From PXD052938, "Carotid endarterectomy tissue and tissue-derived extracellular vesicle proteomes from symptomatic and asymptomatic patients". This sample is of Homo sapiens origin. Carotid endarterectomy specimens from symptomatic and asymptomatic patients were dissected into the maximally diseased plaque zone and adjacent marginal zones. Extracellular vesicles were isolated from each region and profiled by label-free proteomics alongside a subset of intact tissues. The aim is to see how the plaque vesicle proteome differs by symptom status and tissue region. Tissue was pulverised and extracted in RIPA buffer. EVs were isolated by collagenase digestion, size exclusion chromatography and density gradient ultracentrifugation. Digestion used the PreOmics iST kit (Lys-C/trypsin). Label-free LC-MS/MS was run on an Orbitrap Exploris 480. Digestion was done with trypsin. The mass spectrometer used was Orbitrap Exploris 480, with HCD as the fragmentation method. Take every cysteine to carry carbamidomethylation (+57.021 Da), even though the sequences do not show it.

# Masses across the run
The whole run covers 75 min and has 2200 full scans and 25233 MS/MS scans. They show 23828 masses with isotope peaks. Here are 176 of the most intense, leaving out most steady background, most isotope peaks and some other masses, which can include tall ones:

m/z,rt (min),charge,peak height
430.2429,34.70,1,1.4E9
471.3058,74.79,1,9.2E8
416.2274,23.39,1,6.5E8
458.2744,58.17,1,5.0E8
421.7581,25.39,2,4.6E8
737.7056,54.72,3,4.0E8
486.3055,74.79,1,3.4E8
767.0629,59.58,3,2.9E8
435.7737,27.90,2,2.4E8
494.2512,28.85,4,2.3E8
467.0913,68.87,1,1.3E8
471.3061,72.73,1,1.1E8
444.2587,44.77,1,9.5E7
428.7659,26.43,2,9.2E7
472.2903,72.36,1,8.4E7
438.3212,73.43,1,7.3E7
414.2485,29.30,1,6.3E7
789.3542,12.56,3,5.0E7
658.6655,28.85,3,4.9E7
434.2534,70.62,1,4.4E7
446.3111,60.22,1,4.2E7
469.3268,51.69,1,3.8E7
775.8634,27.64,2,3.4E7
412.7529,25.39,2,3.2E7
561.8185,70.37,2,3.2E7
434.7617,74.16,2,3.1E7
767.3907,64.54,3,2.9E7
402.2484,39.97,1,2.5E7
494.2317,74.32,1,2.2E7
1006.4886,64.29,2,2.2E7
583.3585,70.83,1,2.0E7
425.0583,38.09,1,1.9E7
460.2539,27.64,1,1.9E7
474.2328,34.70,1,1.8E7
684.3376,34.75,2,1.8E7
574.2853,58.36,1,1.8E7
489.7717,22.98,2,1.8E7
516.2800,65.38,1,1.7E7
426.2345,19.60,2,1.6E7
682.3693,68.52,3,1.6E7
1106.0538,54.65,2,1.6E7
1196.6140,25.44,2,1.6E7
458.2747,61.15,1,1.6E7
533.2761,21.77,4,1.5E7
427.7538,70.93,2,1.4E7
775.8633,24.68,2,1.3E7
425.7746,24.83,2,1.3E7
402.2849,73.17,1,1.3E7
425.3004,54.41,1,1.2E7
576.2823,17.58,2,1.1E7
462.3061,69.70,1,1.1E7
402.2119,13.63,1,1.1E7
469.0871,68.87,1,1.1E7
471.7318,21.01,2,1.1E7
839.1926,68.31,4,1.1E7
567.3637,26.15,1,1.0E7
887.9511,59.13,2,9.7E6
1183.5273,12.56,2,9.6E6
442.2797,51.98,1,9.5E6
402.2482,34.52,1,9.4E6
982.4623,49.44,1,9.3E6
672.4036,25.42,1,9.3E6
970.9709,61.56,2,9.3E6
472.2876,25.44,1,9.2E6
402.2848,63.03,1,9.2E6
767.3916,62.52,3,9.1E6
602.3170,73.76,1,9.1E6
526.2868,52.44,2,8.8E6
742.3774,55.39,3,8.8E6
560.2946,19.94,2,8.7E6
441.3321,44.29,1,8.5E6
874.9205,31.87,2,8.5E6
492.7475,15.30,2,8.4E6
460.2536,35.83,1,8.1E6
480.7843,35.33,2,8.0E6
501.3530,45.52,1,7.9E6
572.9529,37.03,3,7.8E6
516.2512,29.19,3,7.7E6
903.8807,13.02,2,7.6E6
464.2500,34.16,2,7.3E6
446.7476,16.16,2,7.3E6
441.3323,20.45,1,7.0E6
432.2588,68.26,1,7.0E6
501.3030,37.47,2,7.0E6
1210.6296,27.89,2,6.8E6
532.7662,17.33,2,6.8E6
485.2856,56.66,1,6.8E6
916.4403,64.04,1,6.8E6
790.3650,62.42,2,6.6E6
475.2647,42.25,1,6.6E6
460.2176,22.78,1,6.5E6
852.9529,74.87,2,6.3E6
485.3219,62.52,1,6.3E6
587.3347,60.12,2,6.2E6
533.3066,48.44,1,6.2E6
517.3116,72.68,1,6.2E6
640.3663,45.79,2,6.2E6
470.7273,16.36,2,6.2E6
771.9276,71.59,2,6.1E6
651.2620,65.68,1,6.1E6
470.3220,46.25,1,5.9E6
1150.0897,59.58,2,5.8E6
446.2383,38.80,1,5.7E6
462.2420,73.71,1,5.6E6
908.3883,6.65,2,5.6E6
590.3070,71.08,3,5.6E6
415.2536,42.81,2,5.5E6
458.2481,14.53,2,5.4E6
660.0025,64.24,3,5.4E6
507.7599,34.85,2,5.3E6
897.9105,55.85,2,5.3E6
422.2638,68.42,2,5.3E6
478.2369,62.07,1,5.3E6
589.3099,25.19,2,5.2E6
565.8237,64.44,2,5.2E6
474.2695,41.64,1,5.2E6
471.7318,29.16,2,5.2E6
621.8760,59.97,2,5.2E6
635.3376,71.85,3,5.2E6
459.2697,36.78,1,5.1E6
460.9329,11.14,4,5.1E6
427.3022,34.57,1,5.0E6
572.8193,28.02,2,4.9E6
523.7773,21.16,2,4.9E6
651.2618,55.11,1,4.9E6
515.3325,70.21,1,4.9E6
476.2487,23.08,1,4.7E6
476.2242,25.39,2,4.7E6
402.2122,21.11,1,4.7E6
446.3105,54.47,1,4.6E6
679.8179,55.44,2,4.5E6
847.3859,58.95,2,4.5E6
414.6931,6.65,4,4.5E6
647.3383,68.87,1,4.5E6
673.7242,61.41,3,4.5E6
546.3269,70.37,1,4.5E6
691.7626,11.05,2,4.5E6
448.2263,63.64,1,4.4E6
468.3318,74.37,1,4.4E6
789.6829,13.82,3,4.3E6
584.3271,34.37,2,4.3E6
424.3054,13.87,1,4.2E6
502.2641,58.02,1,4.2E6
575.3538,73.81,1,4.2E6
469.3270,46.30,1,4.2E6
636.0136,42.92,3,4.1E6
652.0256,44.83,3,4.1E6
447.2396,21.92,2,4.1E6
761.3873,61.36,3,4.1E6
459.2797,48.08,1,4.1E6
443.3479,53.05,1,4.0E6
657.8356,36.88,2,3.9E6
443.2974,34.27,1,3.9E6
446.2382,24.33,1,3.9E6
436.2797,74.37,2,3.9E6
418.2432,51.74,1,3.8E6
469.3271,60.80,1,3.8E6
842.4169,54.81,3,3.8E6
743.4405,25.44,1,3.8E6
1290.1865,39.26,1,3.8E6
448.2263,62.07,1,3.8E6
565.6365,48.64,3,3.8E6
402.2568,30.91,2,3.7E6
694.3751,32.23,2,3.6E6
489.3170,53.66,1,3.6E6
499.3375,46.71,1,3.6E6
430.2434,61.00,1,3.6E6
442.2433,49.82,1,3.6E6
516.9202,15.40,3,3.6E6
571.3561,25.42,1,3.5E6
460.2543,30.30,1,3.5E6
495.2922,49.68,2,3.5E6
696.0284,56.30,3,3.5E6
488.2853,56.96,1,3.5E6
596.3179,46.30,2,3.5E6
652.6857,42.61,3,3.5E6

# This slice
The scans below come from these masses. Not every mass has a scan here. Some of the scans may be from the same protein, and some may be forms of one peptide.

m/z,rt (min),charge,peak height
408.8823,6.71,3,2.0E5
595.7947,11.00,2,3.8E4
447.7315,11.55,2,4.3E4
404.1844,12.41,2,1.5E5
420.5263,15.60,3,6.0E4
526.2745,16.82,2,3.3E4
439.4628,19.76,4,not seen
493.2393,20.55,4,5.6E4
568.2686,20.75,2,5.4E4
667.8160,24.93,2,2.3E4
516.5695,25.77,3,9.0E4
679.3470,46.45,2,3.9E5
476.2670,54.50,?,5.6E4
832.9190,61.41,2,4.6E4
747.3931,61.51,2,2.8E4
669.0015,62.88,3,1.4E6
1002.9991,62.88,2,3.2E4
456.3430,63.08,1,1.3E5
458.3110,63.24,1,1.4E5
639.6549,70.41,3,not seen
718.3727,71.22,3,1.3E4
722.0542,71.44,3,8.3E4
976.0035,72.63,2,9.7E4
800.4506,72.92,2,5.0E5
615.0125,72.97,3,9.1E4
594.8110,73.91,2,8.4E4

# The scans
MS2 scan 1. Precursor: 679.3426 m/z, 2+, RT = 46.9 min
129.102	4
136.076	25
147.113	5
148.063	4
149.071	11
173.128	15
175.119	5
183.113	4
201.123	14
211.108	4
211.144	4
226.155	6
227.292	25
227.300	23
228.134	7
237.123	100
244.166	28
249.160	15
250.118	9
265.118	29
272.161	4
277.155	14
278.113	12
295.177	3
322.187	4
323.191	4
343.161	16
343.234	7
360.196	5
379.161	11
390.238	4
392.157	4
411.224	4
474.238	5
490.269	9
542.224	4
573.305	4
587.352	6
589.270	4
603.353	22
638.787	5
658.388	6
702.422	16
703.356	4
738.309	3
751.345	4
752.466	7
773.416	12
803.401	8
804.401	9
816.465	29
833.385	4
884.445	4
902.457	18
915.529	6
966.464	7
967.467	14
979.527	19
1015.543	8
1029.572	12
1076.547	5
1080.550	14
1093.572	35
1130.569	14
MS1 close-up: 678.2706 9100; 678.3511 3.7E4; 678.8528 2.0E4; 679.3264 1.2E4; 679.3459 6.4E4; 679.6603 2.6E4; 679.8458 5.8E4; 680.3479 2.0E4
Ions assigned:
147.113,y1 +K
244.166,y2 +P
343.234,y3 +V
490.269,y4 +M(+15.99)
603.353,y5 +L
702.422,y6 +V
816.465,y7 +N
979.527,y8 +Y
1093.572,y9 +N
265.118,b2 +TY
379.161,b3 +N
542.224,b4 +Y
129.102,y1-H2O
226.155,y2-H2O
752.466,y7-CH4SO
915.529,y8-CH4SO
1029.572,y9-CH4SO
1076.547,y9-NH3
738.309,b6-NH3
237.123,a2
250.118,internal-YN-CO
278.113,internal-YN
360.196,internal-VLM(+15.99)
392.157,internal-NYN
474.238,internal-NVLM(+15.99)
136.076,Imm-Y
Best hit: TYNYNVLM(+15.99)VPK
Conf.: 0.99

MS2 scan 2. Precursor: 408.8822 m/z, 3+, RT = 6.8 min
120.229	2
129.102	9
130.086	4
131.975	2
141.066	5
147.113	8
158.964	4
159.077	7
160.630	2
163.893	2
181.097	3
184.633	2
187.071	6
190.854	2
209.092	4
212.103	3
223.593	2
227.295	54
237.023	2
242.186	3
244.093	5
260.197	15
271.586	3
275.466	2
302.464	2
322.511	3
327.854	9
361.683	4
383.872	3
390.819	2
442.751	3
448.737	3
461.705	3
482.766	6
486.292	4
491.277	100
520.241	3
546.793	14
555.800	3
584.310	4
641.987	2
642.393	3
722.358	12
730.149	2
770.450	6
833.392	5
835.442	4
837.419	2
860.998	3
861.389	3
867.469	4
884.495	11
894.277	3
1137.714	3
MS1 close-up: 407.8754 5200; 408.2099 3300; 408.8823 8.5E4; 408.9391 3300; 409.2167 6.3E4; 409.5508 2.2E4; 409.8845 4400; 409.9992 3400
Ions assigned:
147.113,y1 +K
260.197,y2 +L
486.292,y4 +PE
642.393,y5 +R
770.450,y6 +Q
884.495,y7 +N
442.751,y7++
491.277,y8++ +P
327.854,y8+++
555.800,y9++ +E
584.310,y10++ +G
244.093,b3 +GGE
129.102,y1-H2O
130.086,y1-NH3
242.186,y2-H2O
867.469,y7-NH3
482.766,y8-NH3++
546.793,y9-H2O++
159.077,internal-GE-CO
187.071,internal-GE
212.103,internal-PN
722.358,internal-PNQRPE
Best hit: GGEPNQRPELK
Conf.: 0.99

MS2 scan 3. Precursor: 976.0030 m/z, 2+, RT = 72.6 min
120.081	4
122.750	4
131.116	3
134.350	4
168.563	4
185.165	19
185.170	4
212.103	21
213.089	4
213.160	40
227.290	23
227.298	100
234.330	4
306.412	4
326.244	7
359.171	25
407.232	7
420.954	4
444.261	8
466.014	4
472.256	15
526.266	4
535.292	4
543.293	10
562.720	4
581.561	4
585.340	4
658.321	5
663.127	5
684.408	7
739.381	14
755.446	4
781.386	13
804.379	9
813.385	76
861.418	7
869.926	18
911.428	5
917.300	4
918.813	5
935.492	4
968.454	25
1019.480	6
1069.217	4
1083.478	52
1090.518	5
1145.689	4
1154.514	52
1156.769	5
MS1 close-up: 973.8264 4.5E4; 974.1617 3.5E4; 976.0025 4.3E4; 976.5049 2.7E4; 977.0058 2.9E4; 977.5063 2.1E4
Ions assigned:
407.232,y3 +M(+15.99)IK
535.292,y4 +Q
739.381,y6 +GF
911.428,y8 +GD
968.454,y9 +G
1083.478,y10 +N(+0.98)
1154.514,y11 +A
813.385,y15++
869.926,y16++ +L
213.160,b2 +VI
326.244,b3 +L
684.408,b6 +PNF
1019.480,y10-CH4SO
1090.518,y11-CH4SO
781.386,y15-CH4SO++
804.379,y15-H2O++
861.418,y16-NH3++
185.165,a2
212.103,internal-PN
359.171,internal-PNF
472.256,internal-LPNF
543.293,internal-PNFLA
658.321,internal-PNFLAN(+0.98)
120.081,Imm-F
Best hit: VILPNFLAN(+0.98)GGDGFQM(+15.99)IK
Conf.: 0.99

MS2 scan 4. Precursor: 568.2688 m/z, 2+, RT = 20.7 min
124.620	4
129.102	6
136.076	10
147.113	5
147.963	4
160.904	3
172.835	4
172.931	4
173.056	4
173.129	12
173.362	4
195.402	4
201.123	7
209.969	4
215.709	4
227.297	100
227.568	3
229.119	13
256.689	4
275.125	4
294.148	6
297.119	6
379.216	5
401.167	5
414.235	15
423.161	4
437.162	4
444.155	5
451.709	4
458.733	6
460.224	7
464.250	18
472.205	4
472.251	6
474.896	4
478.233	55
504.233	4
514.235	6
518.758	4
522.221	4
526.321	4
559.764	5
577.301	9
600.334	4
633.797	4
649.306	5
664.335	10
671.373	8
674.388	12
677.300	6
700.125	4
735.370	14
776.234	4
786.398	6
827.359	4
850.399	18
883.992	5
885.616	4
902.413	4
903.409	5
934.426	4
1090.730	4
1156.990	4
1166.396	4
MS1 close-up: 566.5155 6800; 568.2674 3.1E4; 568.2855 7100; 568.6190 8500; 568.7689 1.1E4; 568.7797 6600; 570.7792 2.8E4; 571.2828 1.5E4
Ions assigned:
147.113,y1 +K
294.148,y2 +M(+15.99)
478.233,y4 +PS
577.301,y5 +V
664.335,y6 +S
735.370,y7 +A
850.399,y8 +D
173.056,b2 +GD
401.167,b4 +LD
472.205,b5 +A
129.102,y1-H2O
414.235,y4-CH4SO
460.224,y4-H2O
600.334,y6-CH4SO
671.373,y7-CH4SO
786.398,y8-CH4SO
Best hit: GDLDASVPSM(+15.99)K
Conf.: 0.99

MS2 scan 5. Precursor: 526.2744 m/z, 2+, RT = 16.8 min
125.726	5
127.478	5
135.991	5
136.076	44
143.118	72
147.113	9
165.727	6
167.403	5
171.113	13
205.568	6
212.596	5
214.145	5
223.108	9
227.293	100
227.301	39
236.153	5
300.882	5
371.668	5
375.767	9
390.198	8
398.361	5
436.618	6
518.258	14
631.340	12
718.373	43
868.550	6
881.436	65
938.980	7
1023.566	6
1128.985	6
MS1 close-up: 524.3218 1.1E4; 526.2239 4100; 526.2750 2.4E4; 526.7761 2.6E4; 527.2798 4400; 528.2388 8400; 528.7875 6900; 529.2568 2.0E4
Ions assigned:
147.113,y1 +K
390.198,y3 +NE
518.258,y4 +Q
631.340,y5 +I
718.373,y6 +S
881.436,y7 +Y
171.113,b2 +AV
143.118,a2
136.076,Imm-Y
Best hit: AVYSIQNEK
Conf.: 0.99

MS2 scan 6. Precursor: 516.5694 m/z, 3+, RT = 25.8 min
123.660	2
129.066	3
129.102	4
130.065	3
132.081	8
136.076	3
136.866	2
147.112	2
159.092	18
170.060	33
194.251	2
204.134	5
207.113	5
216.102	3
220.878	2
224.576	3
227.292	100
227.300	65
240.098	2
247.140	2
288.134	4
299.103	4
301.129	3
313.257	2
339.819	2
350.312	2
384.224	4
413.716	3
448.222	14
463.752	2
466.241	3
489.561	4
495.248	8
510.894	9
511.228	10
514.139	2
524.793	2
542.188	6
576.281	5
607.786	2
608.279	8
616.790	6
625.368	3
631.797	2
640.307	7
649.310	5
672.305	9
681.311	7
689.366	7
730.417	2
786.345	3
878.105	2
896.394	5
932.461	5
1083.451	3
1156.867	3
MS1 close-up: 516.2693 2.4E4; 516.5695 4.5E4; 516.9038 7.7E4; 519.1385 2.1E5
Ions assigned:
147.112,y1 +K
204.134,y2 +G
448.222,y4 +PM(+15.99)
576.281,y5 +Q
689.366,y6 +L
413.716,y7++ +H
495.248,y8++ +Y
616.790,y10++ +QD
681.311,y11++ +E
129.102,y1-H2O
384.224,y4-CH4SO
216.102,y4-NH3++
625.368,y6-CH4SO
607.786,y10-H2O++
608.279,y10-NH3++
649.310,y11-CH4SO++
672.305,y11-H2O++
542.188,b4-NH3
1083.451,b8-NH3
288.134,a2
510.894,prec-NH3+++
136.076,Imm-Y
159.092,Imm-W
511.228,prec-NH3+++ 13C
Best hit: WEQDYHLQPM(+15.99)GK
Conf.: 0.99

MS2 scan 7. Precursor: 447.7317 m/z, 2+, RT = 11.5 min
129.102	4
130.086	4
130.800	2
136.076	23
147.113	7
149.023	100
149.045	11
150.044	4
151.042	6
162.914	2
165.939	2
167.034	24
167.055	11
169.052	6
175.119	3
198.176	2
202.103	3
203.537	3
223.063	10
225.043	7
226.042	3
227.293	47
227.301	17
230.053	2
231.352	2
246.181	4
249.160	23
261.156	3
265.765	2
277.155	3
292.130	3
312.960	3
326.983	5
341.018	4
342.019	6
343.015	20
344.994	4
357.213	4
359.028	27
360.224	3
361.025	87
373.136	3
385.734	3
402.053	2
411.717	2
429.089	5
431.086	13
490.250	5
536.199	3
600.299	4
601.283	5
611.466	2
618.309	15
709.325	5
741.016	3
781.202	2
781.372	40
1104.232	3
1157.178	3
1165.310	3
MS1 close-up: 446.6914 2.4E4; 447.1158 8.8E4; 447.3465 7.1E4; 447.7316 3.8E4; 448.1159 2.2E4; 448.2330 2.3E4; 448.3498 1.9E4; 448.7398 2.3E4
Ions assigned:
147.113,y1 +K
246.181,y2 +V
490.250,y4 +DE
618.309,y5 +Q
781.372,y6 +Y
277.155,b2 +IY
129.102,y1-H2O
130.086,y1-NH3
357.213,y3-H2O
600.299,y5-H2O
601.283,y5-NH3
249.160,a2
373.136,internal-QDE
536.199,internal-YQDE
136.076,Imm-Y
Best hit: IYQDEVK
Conf.: 0.99

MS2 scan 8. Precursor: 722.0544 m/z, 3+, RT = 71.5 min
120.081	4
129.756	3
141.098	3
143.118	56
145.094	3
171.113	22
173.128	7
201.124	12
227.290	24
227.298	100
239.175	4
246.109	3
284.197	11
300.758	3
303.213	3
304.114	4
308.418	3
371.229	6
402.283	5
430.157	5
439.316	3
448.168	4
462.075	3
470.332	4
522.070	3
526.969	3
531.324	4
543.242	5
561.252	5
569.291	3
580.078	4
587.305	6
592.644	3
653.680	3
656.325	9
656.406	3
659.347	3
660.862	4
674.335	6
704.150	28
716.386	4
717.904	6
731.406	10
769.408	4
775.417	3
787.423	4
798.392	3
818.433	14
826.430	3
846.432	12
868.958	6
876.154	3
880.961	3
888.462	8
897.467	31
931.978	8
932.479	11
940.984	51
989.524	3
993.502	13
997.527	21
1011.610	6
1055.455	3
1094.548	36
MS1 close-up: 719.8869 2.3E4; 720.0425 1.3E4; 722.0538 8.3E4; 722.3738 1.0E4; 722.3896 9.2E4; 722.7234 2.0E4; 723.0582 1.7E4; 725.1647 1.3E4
Ions assigned:
303.213,y2 +RK
402.283,y3 +V
531.324,y4 +E
731.406,y6 +EA
846.432,y7 +D
993.502,y8 +F
1094.548,y9 +T
660.862,y11++ +LL
818.433,y14++ +SDL
868.958,y15++ +T
897.467,y16++ +G
940.984,y17++ +S
997.527,y18++ +L
171.113,b2 +GI
284.197,b3 +L
371.229,b4 +S
888.462,y16-H2O++
931.978,y17-H2O++
932.479,y17-NH3++
826.430,b9-H2O
143.118,a2
716.386,prec-NH3+++
173.128,internal-LS-CO
201.124,internal-LS
246.109,internal-SGT
304.114,internal-TSD
120.081,Imm-F
Best hit: GILSGTSDLLLTFDEAEVRK
Conf.: 0.99

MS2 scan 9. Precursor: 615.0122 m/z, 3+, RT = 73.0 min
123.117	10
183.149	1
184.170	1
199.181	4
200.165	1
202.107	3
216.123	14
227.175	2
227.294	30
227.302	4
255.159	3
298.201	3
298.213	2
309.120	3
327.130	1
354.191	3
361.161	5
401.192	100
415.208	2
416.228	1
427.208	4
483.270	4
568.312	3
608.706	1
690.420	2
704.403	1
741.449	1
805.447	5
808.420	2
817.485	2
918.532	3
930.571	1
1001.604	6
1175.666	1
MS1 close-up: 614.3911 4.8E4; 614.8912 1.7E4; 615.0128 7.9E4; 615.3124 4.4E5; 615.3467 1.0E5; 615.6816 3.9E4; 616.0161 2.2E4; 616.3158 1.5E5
Ions assigned:
690.420,y6
805.447,y7 +D
918.532,y8 +I
1175.666,y11 +GTV
741.449,y14-NH3++
327.130,b3-H2O
808.420,b8-H2O
Best hit: ESQPLLGTVIDGM(+15.99)LLLK
Conf.: 0.90

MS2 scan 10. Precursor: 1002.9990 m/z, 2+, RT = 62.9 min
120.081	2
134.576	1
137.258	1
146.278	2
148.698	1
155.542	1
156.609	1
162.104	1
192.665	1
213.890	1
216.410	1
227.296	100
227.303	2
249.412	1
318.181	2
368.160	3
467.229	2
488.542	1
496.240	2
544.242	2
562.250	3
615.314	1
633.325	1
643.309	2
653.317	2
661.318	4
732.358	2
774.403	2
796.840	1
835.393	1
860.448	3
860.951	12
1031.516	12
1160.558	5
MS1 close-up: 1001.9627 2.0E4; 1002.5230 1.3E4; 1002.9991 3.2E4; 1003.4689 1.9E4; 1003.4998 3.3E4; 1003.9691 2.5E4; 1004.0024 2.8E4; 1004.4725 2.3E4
Ions assigned:
496.240,y4
835.393,y7 +TTH
1031.516,y9 +PV
1160.558,y10 +E
318.181,b3 +LGF
562.250,b5 +ED
661.318,b6 +V
774.403,b7 +I
544.242,b5-H2O
643.309,b6-H2O
633.325,a6
120.081,Imm-F
Best hit: LGFEDVIAEPVTTHSFDK
Conf.: 0.90

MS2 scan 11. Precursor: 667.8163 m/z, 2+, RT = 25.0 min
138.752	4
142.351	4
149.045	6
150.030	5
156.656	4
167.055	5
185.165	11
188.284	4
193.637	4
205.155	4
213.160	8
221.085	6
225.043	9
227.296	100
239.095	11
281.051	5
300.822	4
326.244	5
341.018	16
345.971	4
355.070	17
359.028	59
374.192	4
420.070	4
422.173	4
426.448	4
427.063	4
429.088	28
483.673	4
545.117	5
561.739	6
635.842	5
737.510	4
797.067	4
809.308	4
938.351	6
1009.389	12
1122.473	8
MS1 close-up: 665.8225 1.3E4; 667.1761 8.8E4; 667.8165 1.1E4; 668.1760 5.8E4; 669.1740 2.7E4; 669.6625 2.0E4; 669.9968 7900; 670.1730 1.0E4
Ions assigned:
1122.473,y9
561.739,y9++
213.160,b2 +LV
185.165,a2
Best hit: LVQDQSDELCK
Conf.: 0.60

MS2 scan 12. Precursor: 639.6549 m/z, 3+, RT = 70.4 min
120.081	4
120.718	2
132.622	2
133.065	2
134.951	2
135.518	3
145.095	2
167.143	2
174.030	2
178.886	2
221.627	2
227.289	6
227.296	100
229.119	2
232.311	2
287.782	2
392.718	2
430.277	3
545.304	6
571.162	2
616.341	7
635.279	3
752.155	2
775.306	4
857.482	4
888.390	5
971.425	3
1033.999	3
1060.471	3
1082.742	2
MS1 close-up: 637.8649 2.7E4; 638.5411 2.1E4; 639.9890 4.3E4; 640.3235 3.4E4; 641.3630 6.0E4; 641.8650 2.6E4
Ions assigned:
430.277,y4
545.304,y5 +D
616.341,y6 +A
857.482,y8 +QL
775.306,b6
888.390,b7 +L
1060.471,b9 +TA
971.425,b8-H2O
Best hit: CDRVDQ(+0.98)LTAQLADLAAR
Conf.: 0.85

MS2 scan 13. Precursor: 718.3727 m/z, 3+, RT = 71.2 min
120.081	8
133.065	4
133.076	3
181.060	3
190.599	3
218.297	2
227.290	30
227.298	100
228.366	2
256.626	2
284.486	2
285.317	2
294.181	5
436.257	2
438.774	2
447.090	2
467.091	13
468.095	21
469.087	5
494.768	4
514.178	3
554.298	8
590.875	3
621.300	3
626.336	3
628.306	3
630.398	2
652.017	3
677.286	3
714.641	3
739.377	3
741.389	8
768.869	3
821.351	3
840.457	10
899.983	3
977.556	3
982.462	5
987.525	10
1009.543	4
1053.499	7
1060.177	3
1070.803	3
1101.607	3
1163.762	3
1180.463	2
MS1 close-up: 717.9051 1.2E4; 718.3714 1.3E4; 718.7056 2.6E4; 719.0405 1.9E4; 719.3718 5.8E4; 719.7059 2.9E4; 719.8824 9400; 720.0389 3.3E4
Ions assigned:
294.181,y2 +FK
554.298,y4 +PY
739.377,y6 +NA
982.462,y8 +DQ
1053.499,y9 +A
628.306,b5
741.389,b6 +I
840.457,b7 +V
987.525,b8 +F
120.081,Imm-F
Best hit: ERNDLIVFLADQNAPYFK
Conf.: 0.99

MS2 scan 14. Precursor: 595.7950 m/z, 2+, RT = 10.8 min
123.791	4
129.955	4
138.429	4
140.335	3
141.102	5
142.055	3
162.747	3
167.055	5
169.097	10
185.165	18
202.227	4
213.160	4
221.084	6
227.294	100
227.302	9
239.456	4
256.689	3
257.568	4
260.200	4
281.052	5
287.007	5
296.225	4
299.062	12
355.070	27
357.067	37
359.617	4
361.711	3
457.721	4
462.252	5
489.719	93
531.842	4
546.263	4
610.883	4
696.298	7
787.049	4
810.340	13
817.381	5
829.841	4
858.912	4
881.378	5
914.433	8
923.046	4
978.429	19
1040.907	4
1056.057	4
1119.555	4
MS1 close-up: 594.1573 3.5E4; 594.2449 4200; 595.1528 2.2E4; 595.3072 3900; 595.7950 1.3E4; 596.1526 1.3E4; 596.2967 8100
Ions assigned:
696.298,y6
810.340,y7 +N
881.378,y8 +A
978.429,y9 +P
489.719,y9++
546.263,y10++ +L
213.160,b2 +VL
817.381,y8-CH4SO
914.433,y9-CH4SO
457.721,y9-CH4SO++
185.165,a2
Best hit: VLPANSM(+15.99)AESR
Conf.: 0.99

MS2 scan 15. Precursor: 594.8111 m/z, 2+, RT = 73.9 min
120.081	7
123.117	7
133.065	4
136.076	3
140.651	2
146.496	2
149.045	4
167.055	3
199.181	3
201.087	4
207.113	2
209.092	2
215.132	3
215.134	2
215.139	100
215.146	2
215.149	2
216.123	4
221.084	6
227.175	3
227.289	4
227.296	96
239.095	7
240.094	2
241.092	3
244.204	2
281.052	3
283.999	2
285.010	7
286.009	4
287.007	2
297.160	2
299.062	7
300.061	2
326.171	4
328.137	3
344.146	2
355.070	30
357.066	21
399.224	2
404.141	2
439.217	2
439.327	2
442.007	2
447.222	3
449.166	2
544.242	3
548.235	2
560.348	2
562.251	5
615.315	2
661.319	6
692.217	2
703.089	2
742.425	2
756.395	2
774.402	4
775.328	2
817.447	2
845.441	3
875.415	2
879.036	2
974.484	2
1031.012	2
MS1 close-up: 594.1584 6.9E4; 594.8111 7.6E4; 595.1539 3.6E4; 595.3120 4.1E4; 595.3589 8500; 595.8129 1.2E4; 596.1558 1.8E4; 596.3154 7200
Compared with scan 10, the neutral mass is about 816.38 Da lighter. Shared peaks include that scan's b5, b6 and b7. Moved by the same mass: that scan's y9 to 215.139 (y2 here).
Ions assigned:
215.139,y2 +PV
447.222,b4
562.251,b5 +D
661.319,b6 +V
774.402,b7 +I
845.441,b8 +A
974.484,b9 +E
326.171,y3-H2O
544.242,b5-H2O
756.395,b7-H2O
817.447,a8
344.146,internal-EDV
399.224,internal-DVIA
449.166,internal-GFED
120.081,Imm-F
Best hit: LGFEDVIAEPV
Conf.: 0.99

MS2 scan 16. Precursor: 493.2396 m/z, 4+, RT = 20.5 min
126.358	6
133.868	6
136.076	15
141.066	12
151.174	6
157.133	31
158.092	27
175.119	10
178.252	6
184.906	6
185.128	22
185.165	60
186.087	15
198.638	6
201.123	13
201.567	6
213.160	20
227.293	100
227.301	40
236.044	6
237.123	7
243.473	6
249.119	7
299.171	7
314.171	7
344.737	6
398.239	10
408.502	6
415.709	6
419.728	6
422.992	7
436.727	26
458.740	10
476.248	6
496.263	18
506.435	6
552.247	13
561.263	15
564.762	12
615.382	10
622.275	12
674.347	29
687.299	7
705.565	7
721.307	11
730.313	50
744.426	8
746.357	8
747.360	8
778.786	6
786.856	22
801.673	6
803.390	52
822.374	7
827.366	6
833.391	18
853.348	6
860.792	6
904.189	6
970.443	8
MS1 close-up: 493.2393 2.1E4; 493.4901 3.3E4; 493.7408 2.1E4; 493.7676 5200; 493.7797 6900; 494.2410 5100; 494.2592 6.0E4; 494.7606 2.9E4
Ions assigned:
175.119,y1 +R
496.263,y4 +PSH
746.357,y6 +SY
833.391,y7 +S
970.443,y8 +H
564.762,y10++ +TG
622.275,y11++ +D
730.313,y13++ +SE
786.856,y14++ +L
822.374,y15++ +A
213.160,b2 +LV
398.239,b4 +NA
158.092,y1-NH3
721.307,y13-H2O++
185.165,a2
299.171,internal-NAL
136.076,Imm-Y
Best hit: LVNALSEDTGHSSYPSHR
Conf.: 0.99

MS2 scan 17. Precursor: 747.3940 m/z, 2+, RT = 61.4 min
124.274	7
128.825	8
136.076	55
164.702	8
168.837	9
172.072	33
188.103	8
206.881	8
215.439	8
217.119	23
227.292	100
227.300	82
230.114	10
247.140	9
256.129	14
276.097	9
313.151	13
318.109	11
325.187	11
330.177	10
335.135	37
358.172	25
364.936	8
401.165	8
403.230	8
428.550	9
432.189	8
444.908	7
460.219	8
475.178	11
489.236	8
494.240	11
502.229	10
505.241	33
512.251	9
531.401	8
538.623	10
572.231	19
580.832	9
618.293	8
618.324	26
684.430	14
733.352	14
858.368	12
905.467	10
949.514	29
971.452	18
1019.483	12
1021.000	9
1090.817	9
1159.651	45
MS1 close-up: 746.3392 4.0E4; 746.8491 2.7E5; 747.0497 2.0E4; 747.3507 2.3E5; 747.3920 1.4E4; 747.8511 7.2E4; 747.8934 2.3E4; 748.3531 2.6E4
Ions assigned:
512.251,y3 +W(+15.99)YK
949.514,y7
1159.651,y9 +PI
172.072,b2 +NG
335.135,b3 +Y
432.189,b4 +P
494.240,y3-H2O
318.109,b3-NH3
325.187,internal-PQV
136.076,Imm-Y
Best hit: NGYPIPQVIW(+15.99)YK
Conf.: 0.35

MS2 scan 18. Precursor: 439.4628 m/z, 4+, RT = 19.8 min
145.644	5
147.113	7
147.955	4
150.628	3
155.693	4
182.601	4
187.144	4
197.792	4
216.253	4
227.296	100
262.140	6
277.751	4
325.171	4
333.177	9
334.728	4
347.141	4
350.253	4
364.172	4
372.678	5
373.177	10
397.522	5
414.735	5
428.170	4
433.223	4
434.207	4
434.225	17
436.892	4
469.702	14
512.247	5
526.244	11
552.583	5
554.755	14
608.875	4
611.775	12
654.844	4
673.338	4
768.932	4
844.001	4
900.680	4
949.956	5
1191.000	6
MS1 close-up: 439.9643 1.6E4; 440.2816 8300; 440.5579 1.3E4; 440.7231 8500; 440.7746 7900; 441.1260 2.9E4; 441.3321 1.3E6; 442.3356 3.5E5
Ions assigned:
147.113,y1 +K
262.140,y2 +D
333.177,y3 +A
434.225,y4 +T
469.702,b8++
526.244,b9++ +L
554.755,b10++ +G
611.775,b11++ +N
Best hit: DEERHVGDLGNVTADK
Conf.: 0.99

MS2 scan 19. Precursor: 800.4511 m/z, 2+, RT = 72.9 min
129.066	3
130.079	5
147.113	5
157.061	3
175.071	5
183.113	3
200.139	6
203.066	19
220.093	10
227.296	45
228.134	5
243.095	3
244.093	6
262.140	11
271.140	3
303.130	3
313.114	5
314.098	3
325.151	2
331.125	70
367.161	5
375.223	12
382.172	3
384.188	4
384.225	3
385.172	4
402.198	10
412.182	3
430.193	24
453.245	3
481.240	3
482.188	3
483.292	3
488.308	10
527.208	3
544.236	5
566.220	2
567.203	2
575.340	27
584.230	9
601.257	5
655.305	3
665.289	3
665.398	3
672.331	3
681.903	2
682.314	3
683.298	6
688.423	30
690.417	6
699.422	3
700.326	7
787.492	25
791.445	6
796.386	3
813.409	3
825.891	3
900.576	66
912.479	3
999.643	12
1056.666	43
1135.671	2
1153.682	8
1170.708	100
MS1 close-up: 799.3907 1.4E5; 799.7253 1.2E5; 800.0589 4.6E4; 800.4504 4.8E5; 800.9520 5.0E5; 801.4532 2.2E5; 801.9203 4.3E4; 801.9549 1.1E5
Ions assigned:
147.113,y1 +K
262.140,y2 +D
375.223,y3 +L
488.308,y4 +L
575.340,y5 +S
688.423,y6 +L
787.492,y7 +V
900.576,y8 +L
999.643,y9 +V
1056.666,y10 +G
1170.708,y11 +N
699.422,y13++ +QV
203.066,b2 +SD
331.125,b3 +Q
430.193,b4 +V
544.236,b5 +N
601.257,b6 +G
700.326,b7 +V
813.409,b8 +L
912.479,b9 +V
1153.682,y11-NH3
690.417,y13-H2O++
313.114,b3-H2O
314.098,b3-NH3
412.182,b4-H2O
527.208,b5-NH3
584.230,b6-NH3
682.314,b7-H2O
683.298,b7-NH3
796.386,b8-NH3
175.071,a2
303.130,a3
402.198,a4
672.331,a7
791.445,prec-H2O++
200.139,internal-QV-CO
228.134,internal-QV
244.093,internal-DQ
271.140,internal-VNG
384.225,internal-NGVL
Best hit: SDQVNGVLVLSLLDK
Conf.: 0.99

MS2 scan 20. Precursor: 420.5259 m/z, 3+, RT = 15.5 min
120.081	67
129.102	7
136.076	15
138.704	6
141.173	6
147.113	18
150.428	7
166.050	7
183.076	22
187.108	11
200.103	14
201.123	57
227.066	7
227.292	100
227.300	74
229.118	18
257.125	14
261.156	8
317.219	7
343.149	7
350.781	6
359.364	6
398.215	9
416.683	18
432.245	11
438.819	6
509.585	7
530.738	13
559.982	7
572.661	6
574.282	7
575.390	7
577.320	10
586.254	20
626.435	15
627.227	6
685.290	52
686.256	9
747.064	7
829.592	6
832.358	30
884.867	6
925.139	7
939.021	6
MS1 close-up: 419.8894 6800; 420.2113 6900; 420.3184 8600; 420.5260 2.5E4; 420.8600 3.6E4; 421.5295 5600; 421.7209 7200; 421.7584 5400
Ions assigned:
147.113,y1 +K
261.156,y2 +N
398.215,y3 +H
257.125,y4++ +D
685.290,y6 +GD
343.149,y6++
832.358,y7 +F
416.683,y7++
530.738,y9++ +DL
200.103,b2 +AQ
129.102,y1-H2O
586.254,y10-NH3++
183.076,b2-NH3
120.081,Imm-F
Best hit: AQDLFGDDHNK
Conf.: 0.99

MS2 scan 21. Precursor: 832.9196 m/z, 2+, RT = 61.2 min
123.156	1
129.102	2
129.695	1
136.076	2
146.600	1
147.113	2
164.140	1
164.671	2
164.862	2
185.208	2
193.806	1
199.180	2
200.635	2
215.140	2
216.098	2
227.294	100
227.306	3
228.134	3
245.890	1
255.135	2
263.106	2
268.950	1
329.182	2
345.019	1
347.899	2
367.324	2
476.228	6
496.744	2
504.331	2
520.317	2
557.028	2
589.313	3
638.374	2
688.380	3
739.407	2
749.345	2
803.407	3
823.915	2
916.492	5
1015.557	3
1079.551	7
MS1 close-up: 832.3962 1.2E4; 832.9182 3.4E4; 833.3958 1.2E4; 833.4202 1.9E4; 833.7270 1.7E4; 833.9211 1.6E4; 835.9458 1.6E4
Ions assigned:
263.106,y2 +P(+15.99)M
476.228,y4 +GR
589.313,y5 +L
688.380,y6 +V
803.407,y7 +D
916.492,y8 +L
1079.551,y9 +Y
228.134,b2 +IN
329.182,b3 +T
749.345,b6 +QEY
823.915,prec-H2O++
136.076,Imm-Y
Best hit: INTQEYLDVLGRP(+15.99)M
Conf.: 0.80
Other candidates: INTQEYLDVLGRPM(+15.99), probability 0.20

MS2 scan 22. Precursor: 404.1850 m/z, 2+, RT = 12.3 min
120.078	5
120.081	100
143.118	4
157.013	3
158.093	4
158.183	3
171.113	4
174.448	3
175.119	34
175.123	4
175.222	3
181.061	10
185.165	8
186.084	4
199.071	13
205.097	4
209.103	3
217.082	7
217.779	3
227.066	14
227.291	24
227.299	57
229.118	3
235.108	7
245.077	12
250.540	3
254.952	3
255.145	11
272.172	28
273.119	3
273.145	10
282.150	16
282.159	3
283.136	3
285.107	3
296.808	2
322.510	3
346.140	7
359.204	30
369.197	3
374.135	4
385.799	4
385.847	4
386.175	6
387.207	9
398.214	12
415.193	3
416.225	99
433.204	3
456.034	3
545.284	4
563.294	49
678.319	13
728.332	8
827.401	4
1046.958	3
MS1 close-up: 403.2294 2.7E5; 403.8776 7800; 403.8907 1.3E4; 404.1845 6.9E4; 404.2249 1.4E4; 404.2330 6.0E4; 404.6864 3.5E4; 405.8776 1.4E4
Ions assigned:
175.119,y1 +R
272.172,y2 +P
359.204,y3 +S
416.225,y4 +G
563.294,y5 +F
282.150,y5++
678.319,y6 +D
245.077,b2 +ED
158.093,y1-NH3
255.145,y2-NH3
398.214,y4-H2O
545.284,y5-H2O
273.145,y5-H2O++
227.066,b2-H2O
374.135,b3-H2O
217.082,a2
205.097,internal-FG
120.081,Imm-F
Best hit: EDFGSPR
Conf.: 0.99

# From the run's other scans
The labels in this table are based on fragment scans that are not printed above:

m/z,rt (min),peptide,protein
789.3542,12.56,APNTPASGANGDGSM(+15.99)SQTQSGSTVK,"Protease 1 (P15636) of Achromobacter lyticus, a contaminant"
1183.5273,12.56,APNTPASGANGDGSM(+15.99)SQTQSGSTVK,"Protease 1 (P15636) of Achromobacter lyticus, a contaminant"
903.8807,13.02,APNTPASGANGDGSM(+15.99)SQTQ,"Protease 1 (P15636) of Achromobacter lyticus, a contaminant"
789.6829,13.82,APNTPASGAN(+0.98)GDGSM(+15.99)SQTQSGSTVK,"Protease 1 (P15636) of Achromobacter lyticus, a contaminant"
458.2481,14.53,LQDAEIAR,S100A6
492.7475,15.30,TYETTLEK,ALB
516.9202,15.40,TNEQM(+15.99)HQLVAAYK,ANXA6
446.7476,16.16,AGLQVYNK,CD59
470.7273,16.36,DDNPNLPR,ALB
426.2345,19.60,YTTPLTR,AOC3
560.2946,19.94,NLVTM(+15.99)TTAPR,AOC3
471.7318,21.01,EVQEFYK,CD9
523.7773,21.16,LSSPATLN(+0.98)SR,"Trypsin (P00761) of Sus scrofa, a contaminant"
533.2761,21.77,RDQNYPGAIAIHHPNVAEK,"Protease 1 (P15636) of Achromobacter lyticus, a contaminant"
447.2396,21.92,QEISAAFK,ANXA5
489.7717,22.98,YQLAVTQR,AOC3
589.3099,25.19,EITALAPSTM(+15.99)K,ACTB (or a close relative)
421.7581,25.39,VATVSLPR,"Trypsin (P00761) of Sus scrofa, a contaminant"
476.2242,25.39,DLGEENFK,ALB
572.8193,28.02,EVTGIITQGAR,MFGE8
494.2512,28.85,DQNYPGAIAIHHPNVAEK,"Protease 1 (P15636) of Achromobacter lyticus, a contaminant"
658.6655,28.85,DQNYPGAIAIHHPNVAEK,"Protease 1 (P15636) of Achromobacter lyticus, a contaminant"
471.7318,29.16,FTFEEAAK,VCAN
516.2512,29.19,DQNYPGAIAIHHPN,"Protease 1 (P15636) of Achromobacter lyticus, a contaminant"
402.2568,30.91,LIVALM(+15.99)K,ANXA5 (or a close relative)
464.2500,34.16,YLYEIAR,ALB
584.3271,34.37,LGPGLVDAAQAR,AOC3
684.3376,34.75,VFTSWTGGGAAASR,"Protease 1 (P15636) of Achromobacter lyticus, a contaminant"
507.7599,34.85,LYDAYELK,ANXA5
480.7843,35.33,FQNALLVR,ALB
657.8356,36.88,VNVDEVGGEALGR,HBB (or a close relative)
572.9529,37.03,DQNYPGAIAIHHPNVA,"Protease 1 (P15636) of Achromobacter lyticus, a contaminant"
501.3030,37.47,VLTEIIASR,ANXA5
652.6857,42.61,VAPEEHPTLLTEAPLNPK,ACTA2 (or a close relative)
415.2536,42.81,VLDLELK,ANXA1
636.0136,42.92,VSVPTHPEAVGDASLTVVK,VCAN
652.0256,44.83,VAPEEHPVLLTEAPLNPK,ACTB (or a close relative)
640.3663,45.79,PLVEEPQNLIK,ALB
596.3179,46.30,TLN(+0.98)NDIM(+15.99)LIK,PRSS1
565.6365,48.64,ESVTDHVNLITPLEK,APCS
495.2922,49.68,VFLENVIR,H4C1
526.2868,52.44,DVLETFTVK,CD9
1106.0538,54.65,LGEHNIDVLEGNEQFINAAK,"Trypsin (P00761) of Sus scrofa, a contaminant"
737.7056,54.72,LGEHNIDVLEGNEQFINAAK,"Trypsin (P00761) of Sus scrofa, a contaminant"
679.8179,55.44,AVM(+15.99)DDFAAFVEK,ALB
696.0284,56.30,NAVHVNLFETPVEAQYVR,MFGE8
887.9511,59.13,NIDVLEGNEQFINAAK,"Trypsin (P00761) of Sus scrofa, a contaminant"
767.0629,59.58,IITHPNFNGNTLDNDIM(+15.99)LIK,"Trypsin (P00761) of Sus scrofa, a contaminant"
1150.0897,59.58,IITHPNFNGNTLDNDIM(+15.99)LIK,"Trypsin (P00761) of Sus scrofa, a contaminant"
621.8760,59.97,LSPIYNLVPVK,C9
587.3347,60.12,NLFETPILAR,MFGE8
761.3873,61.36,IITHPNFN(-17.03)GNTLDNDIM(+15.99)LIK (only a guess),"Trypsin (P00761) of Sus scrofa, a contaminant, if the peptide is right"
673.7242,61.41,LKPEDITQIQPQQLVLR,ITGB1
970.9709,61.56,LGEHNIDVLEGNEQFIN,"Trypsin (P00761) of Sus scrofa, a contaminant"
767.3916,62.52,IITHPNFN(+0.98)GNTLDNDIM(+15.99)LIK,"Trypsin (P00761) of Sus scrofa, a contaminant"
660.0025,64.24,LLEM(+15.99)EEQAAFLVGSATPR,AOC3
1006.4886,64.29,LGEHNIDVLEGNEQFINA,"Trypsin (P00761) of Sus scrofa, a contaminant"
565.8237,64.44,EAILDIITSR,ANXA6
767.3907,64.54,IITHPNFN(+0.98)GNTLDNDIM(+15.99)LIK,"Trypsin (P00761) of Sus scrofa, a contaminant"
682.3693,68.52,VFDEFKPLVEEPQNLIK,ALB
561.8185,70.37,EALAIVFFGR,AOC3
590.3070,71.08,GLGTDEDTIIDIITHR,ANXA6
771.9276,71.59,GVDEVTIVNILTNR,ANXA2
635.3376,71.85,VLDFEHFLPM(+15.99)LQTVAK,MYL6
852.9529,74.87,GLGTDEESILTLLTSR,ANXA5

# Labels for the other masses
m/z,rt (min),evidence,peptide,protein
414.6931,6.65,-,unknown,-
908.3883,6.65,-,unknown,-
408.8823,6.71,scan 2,GGEPNQRPELK,DAG1
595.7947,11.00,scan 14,VLPANSM(+15.99)AESR,ATP2B4
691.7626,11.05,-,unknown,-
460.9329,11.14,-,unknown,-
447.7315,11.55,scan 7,IYQDEVK,CAVIN1
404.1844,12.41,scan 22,EDFGSPR,ITGB5
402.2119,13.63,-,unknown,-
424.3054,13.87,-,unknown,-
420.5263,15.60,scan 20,AQDLFGDDHNK,MELTF
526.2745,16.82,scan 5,AVYSIQNEK,PLSCR4
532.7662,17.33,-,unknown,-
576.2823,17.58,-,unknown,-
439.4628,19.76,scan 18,DEERHVGDLGNVTADK,SOD1
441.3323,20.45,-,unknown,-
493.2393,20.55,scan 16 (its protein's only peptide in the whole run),LVNALSEDTGHSSYPSHR,CMKLR1 (rests on one peptide)
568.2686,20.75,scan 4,GDLDASVPSM(+15.99)K,AHNAK
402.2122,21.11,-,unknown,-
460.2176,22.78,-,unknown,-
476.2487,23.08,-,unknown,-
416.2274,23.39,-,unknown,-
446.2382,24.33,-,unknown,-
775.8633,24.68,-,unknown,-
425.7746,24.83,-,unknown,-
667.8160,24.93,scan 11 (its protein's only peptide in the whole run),LVQDQSDELCK (uncertain),"USH2A, if the peptide is right (rests on one peptide)"
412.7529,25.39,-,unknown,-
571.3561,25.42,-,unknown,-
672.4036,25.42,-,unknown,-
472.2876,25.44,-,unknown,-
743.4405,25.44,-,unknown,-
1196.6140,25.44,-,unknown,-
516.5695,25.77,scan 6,WEQDYHLQPM(+15.99)GK,ANO6
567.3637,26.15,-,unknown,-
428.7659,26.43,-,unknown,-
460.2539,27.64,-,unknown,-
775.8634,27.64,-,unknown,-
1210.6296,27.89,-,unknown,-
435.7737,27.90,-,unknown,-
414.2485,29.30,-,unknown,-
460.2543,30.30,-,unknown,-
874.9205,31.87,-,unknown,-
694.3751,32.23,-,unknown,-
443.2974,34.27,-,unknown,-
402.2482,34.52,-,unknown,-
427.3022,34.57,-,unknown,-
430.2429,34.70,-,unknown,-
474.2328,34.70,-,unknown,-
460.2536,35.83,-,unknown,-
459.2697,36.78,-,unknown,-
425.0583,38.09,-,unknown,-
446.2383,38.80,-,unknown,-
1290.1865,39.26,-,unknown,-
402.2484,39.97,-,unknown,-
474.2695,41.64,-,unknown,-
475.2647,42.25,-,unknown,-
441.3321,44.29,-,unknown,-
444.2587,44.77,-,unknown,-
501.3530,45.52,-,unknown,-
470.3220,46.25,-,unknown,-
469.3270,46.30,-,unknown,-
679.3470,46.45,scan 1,TYNYNVLM(+15.99)VPK,SLC4A1
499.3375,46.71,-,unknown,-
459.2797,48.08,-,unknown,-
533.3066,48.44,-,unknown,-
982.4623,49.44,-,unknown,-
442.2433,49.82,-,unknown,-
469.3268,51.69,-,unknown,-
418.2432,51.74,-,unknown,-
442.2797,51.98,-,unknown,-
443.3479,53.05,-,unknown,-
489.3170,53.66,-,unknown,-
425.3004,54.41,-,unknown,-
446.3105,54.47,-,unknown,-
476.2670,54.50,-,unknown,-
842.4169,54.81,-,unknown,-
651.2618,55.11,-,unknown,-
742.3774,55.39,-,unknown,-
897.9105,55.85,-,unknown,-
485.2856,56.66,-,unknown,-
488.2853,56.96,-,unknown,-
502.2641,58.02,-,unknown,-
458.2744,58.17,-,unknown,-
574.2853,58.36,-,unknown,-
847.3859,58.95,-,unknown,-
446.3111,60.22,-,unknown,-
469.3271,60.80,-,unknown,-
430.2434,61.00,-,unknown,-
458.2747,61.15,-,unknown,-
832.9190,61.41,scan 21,INTQEYLDVLGRP(+15.99)M (site uncertain),CACNA2D1 (or a close relative)
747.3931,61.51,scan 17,NGYPIPQVIW(+15.99)YK (only a guess),"MCAM, if the peptide is right"
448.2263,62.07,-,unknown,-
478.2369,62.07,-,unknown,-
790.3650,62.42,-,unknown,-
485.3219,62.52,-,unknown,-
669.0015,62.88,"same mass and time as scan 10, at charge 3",LGFEDVIAEPVTTHSFDK,CAV2
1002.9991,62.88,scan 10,LGFEDVIAEPVTTHSFDK,CAV2
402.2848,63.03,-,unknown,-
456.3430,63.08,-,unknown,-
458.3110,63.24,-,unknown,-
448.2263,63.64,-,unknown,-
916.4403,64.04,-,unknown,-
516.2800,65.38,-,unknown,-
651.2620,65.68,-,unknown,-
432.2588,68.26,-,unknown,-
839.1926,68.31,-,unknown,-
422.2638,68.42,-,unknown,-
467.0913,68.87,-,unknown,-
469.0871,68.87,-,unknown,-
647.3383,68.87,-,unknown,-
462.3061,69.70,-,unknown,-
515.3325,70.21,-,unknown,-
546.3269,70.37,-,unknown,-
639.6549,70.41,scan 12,CDRVDQ(+0.98)LTAQLADLAAR,VCL
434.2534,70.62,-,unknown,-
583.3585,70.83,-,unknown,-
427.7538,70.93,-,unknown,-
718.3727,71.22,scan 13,ERNDLIVFLADQNAPYFK,ITFG1
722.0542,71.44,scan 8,GILSGTSDLLLTFDEAEVRK,VCL
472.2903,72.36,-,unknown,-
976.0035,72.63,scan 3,VILPNFLAN(+0.98)GGDGFQM(+15.99)IK,NT5E
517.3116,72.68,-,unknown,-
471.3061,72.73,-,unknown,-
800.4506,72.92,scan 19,SDQVNGVLVLSLLDK,CAVIN1
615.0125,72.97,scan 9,ESQPLLGTVIDGM(+15.99)LLLK,CES1
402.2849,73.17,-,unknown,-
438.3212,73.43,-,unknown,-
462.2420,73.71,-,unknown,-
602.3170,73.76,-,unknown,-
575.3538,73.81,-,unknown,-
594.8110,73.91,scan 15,LGFEDVIAEPV,CAV2
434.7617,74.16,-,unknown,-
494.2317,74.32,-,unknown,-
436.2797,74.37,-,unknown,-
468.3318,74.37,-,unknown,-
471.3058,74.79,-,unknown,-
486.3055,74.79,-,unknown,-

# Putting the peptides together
- Scans 7 and 19: 2 peptides of Caveolae-associated protein 1 (CAVIN1, Q6NZI2). These scans cover residues 46-60 and 155-161 of its 390 residues.
- Scans 8 and 12: 2 peptides of Vinculin (VCL, P18206). These scans cover residues 114-133 and 545-561 of its 1134 residues.
- Scans 10 and 15: 2 peptides of Caveolin-2 (CAV2, P51636). These scans cover residues 51-68 of its 162 residues.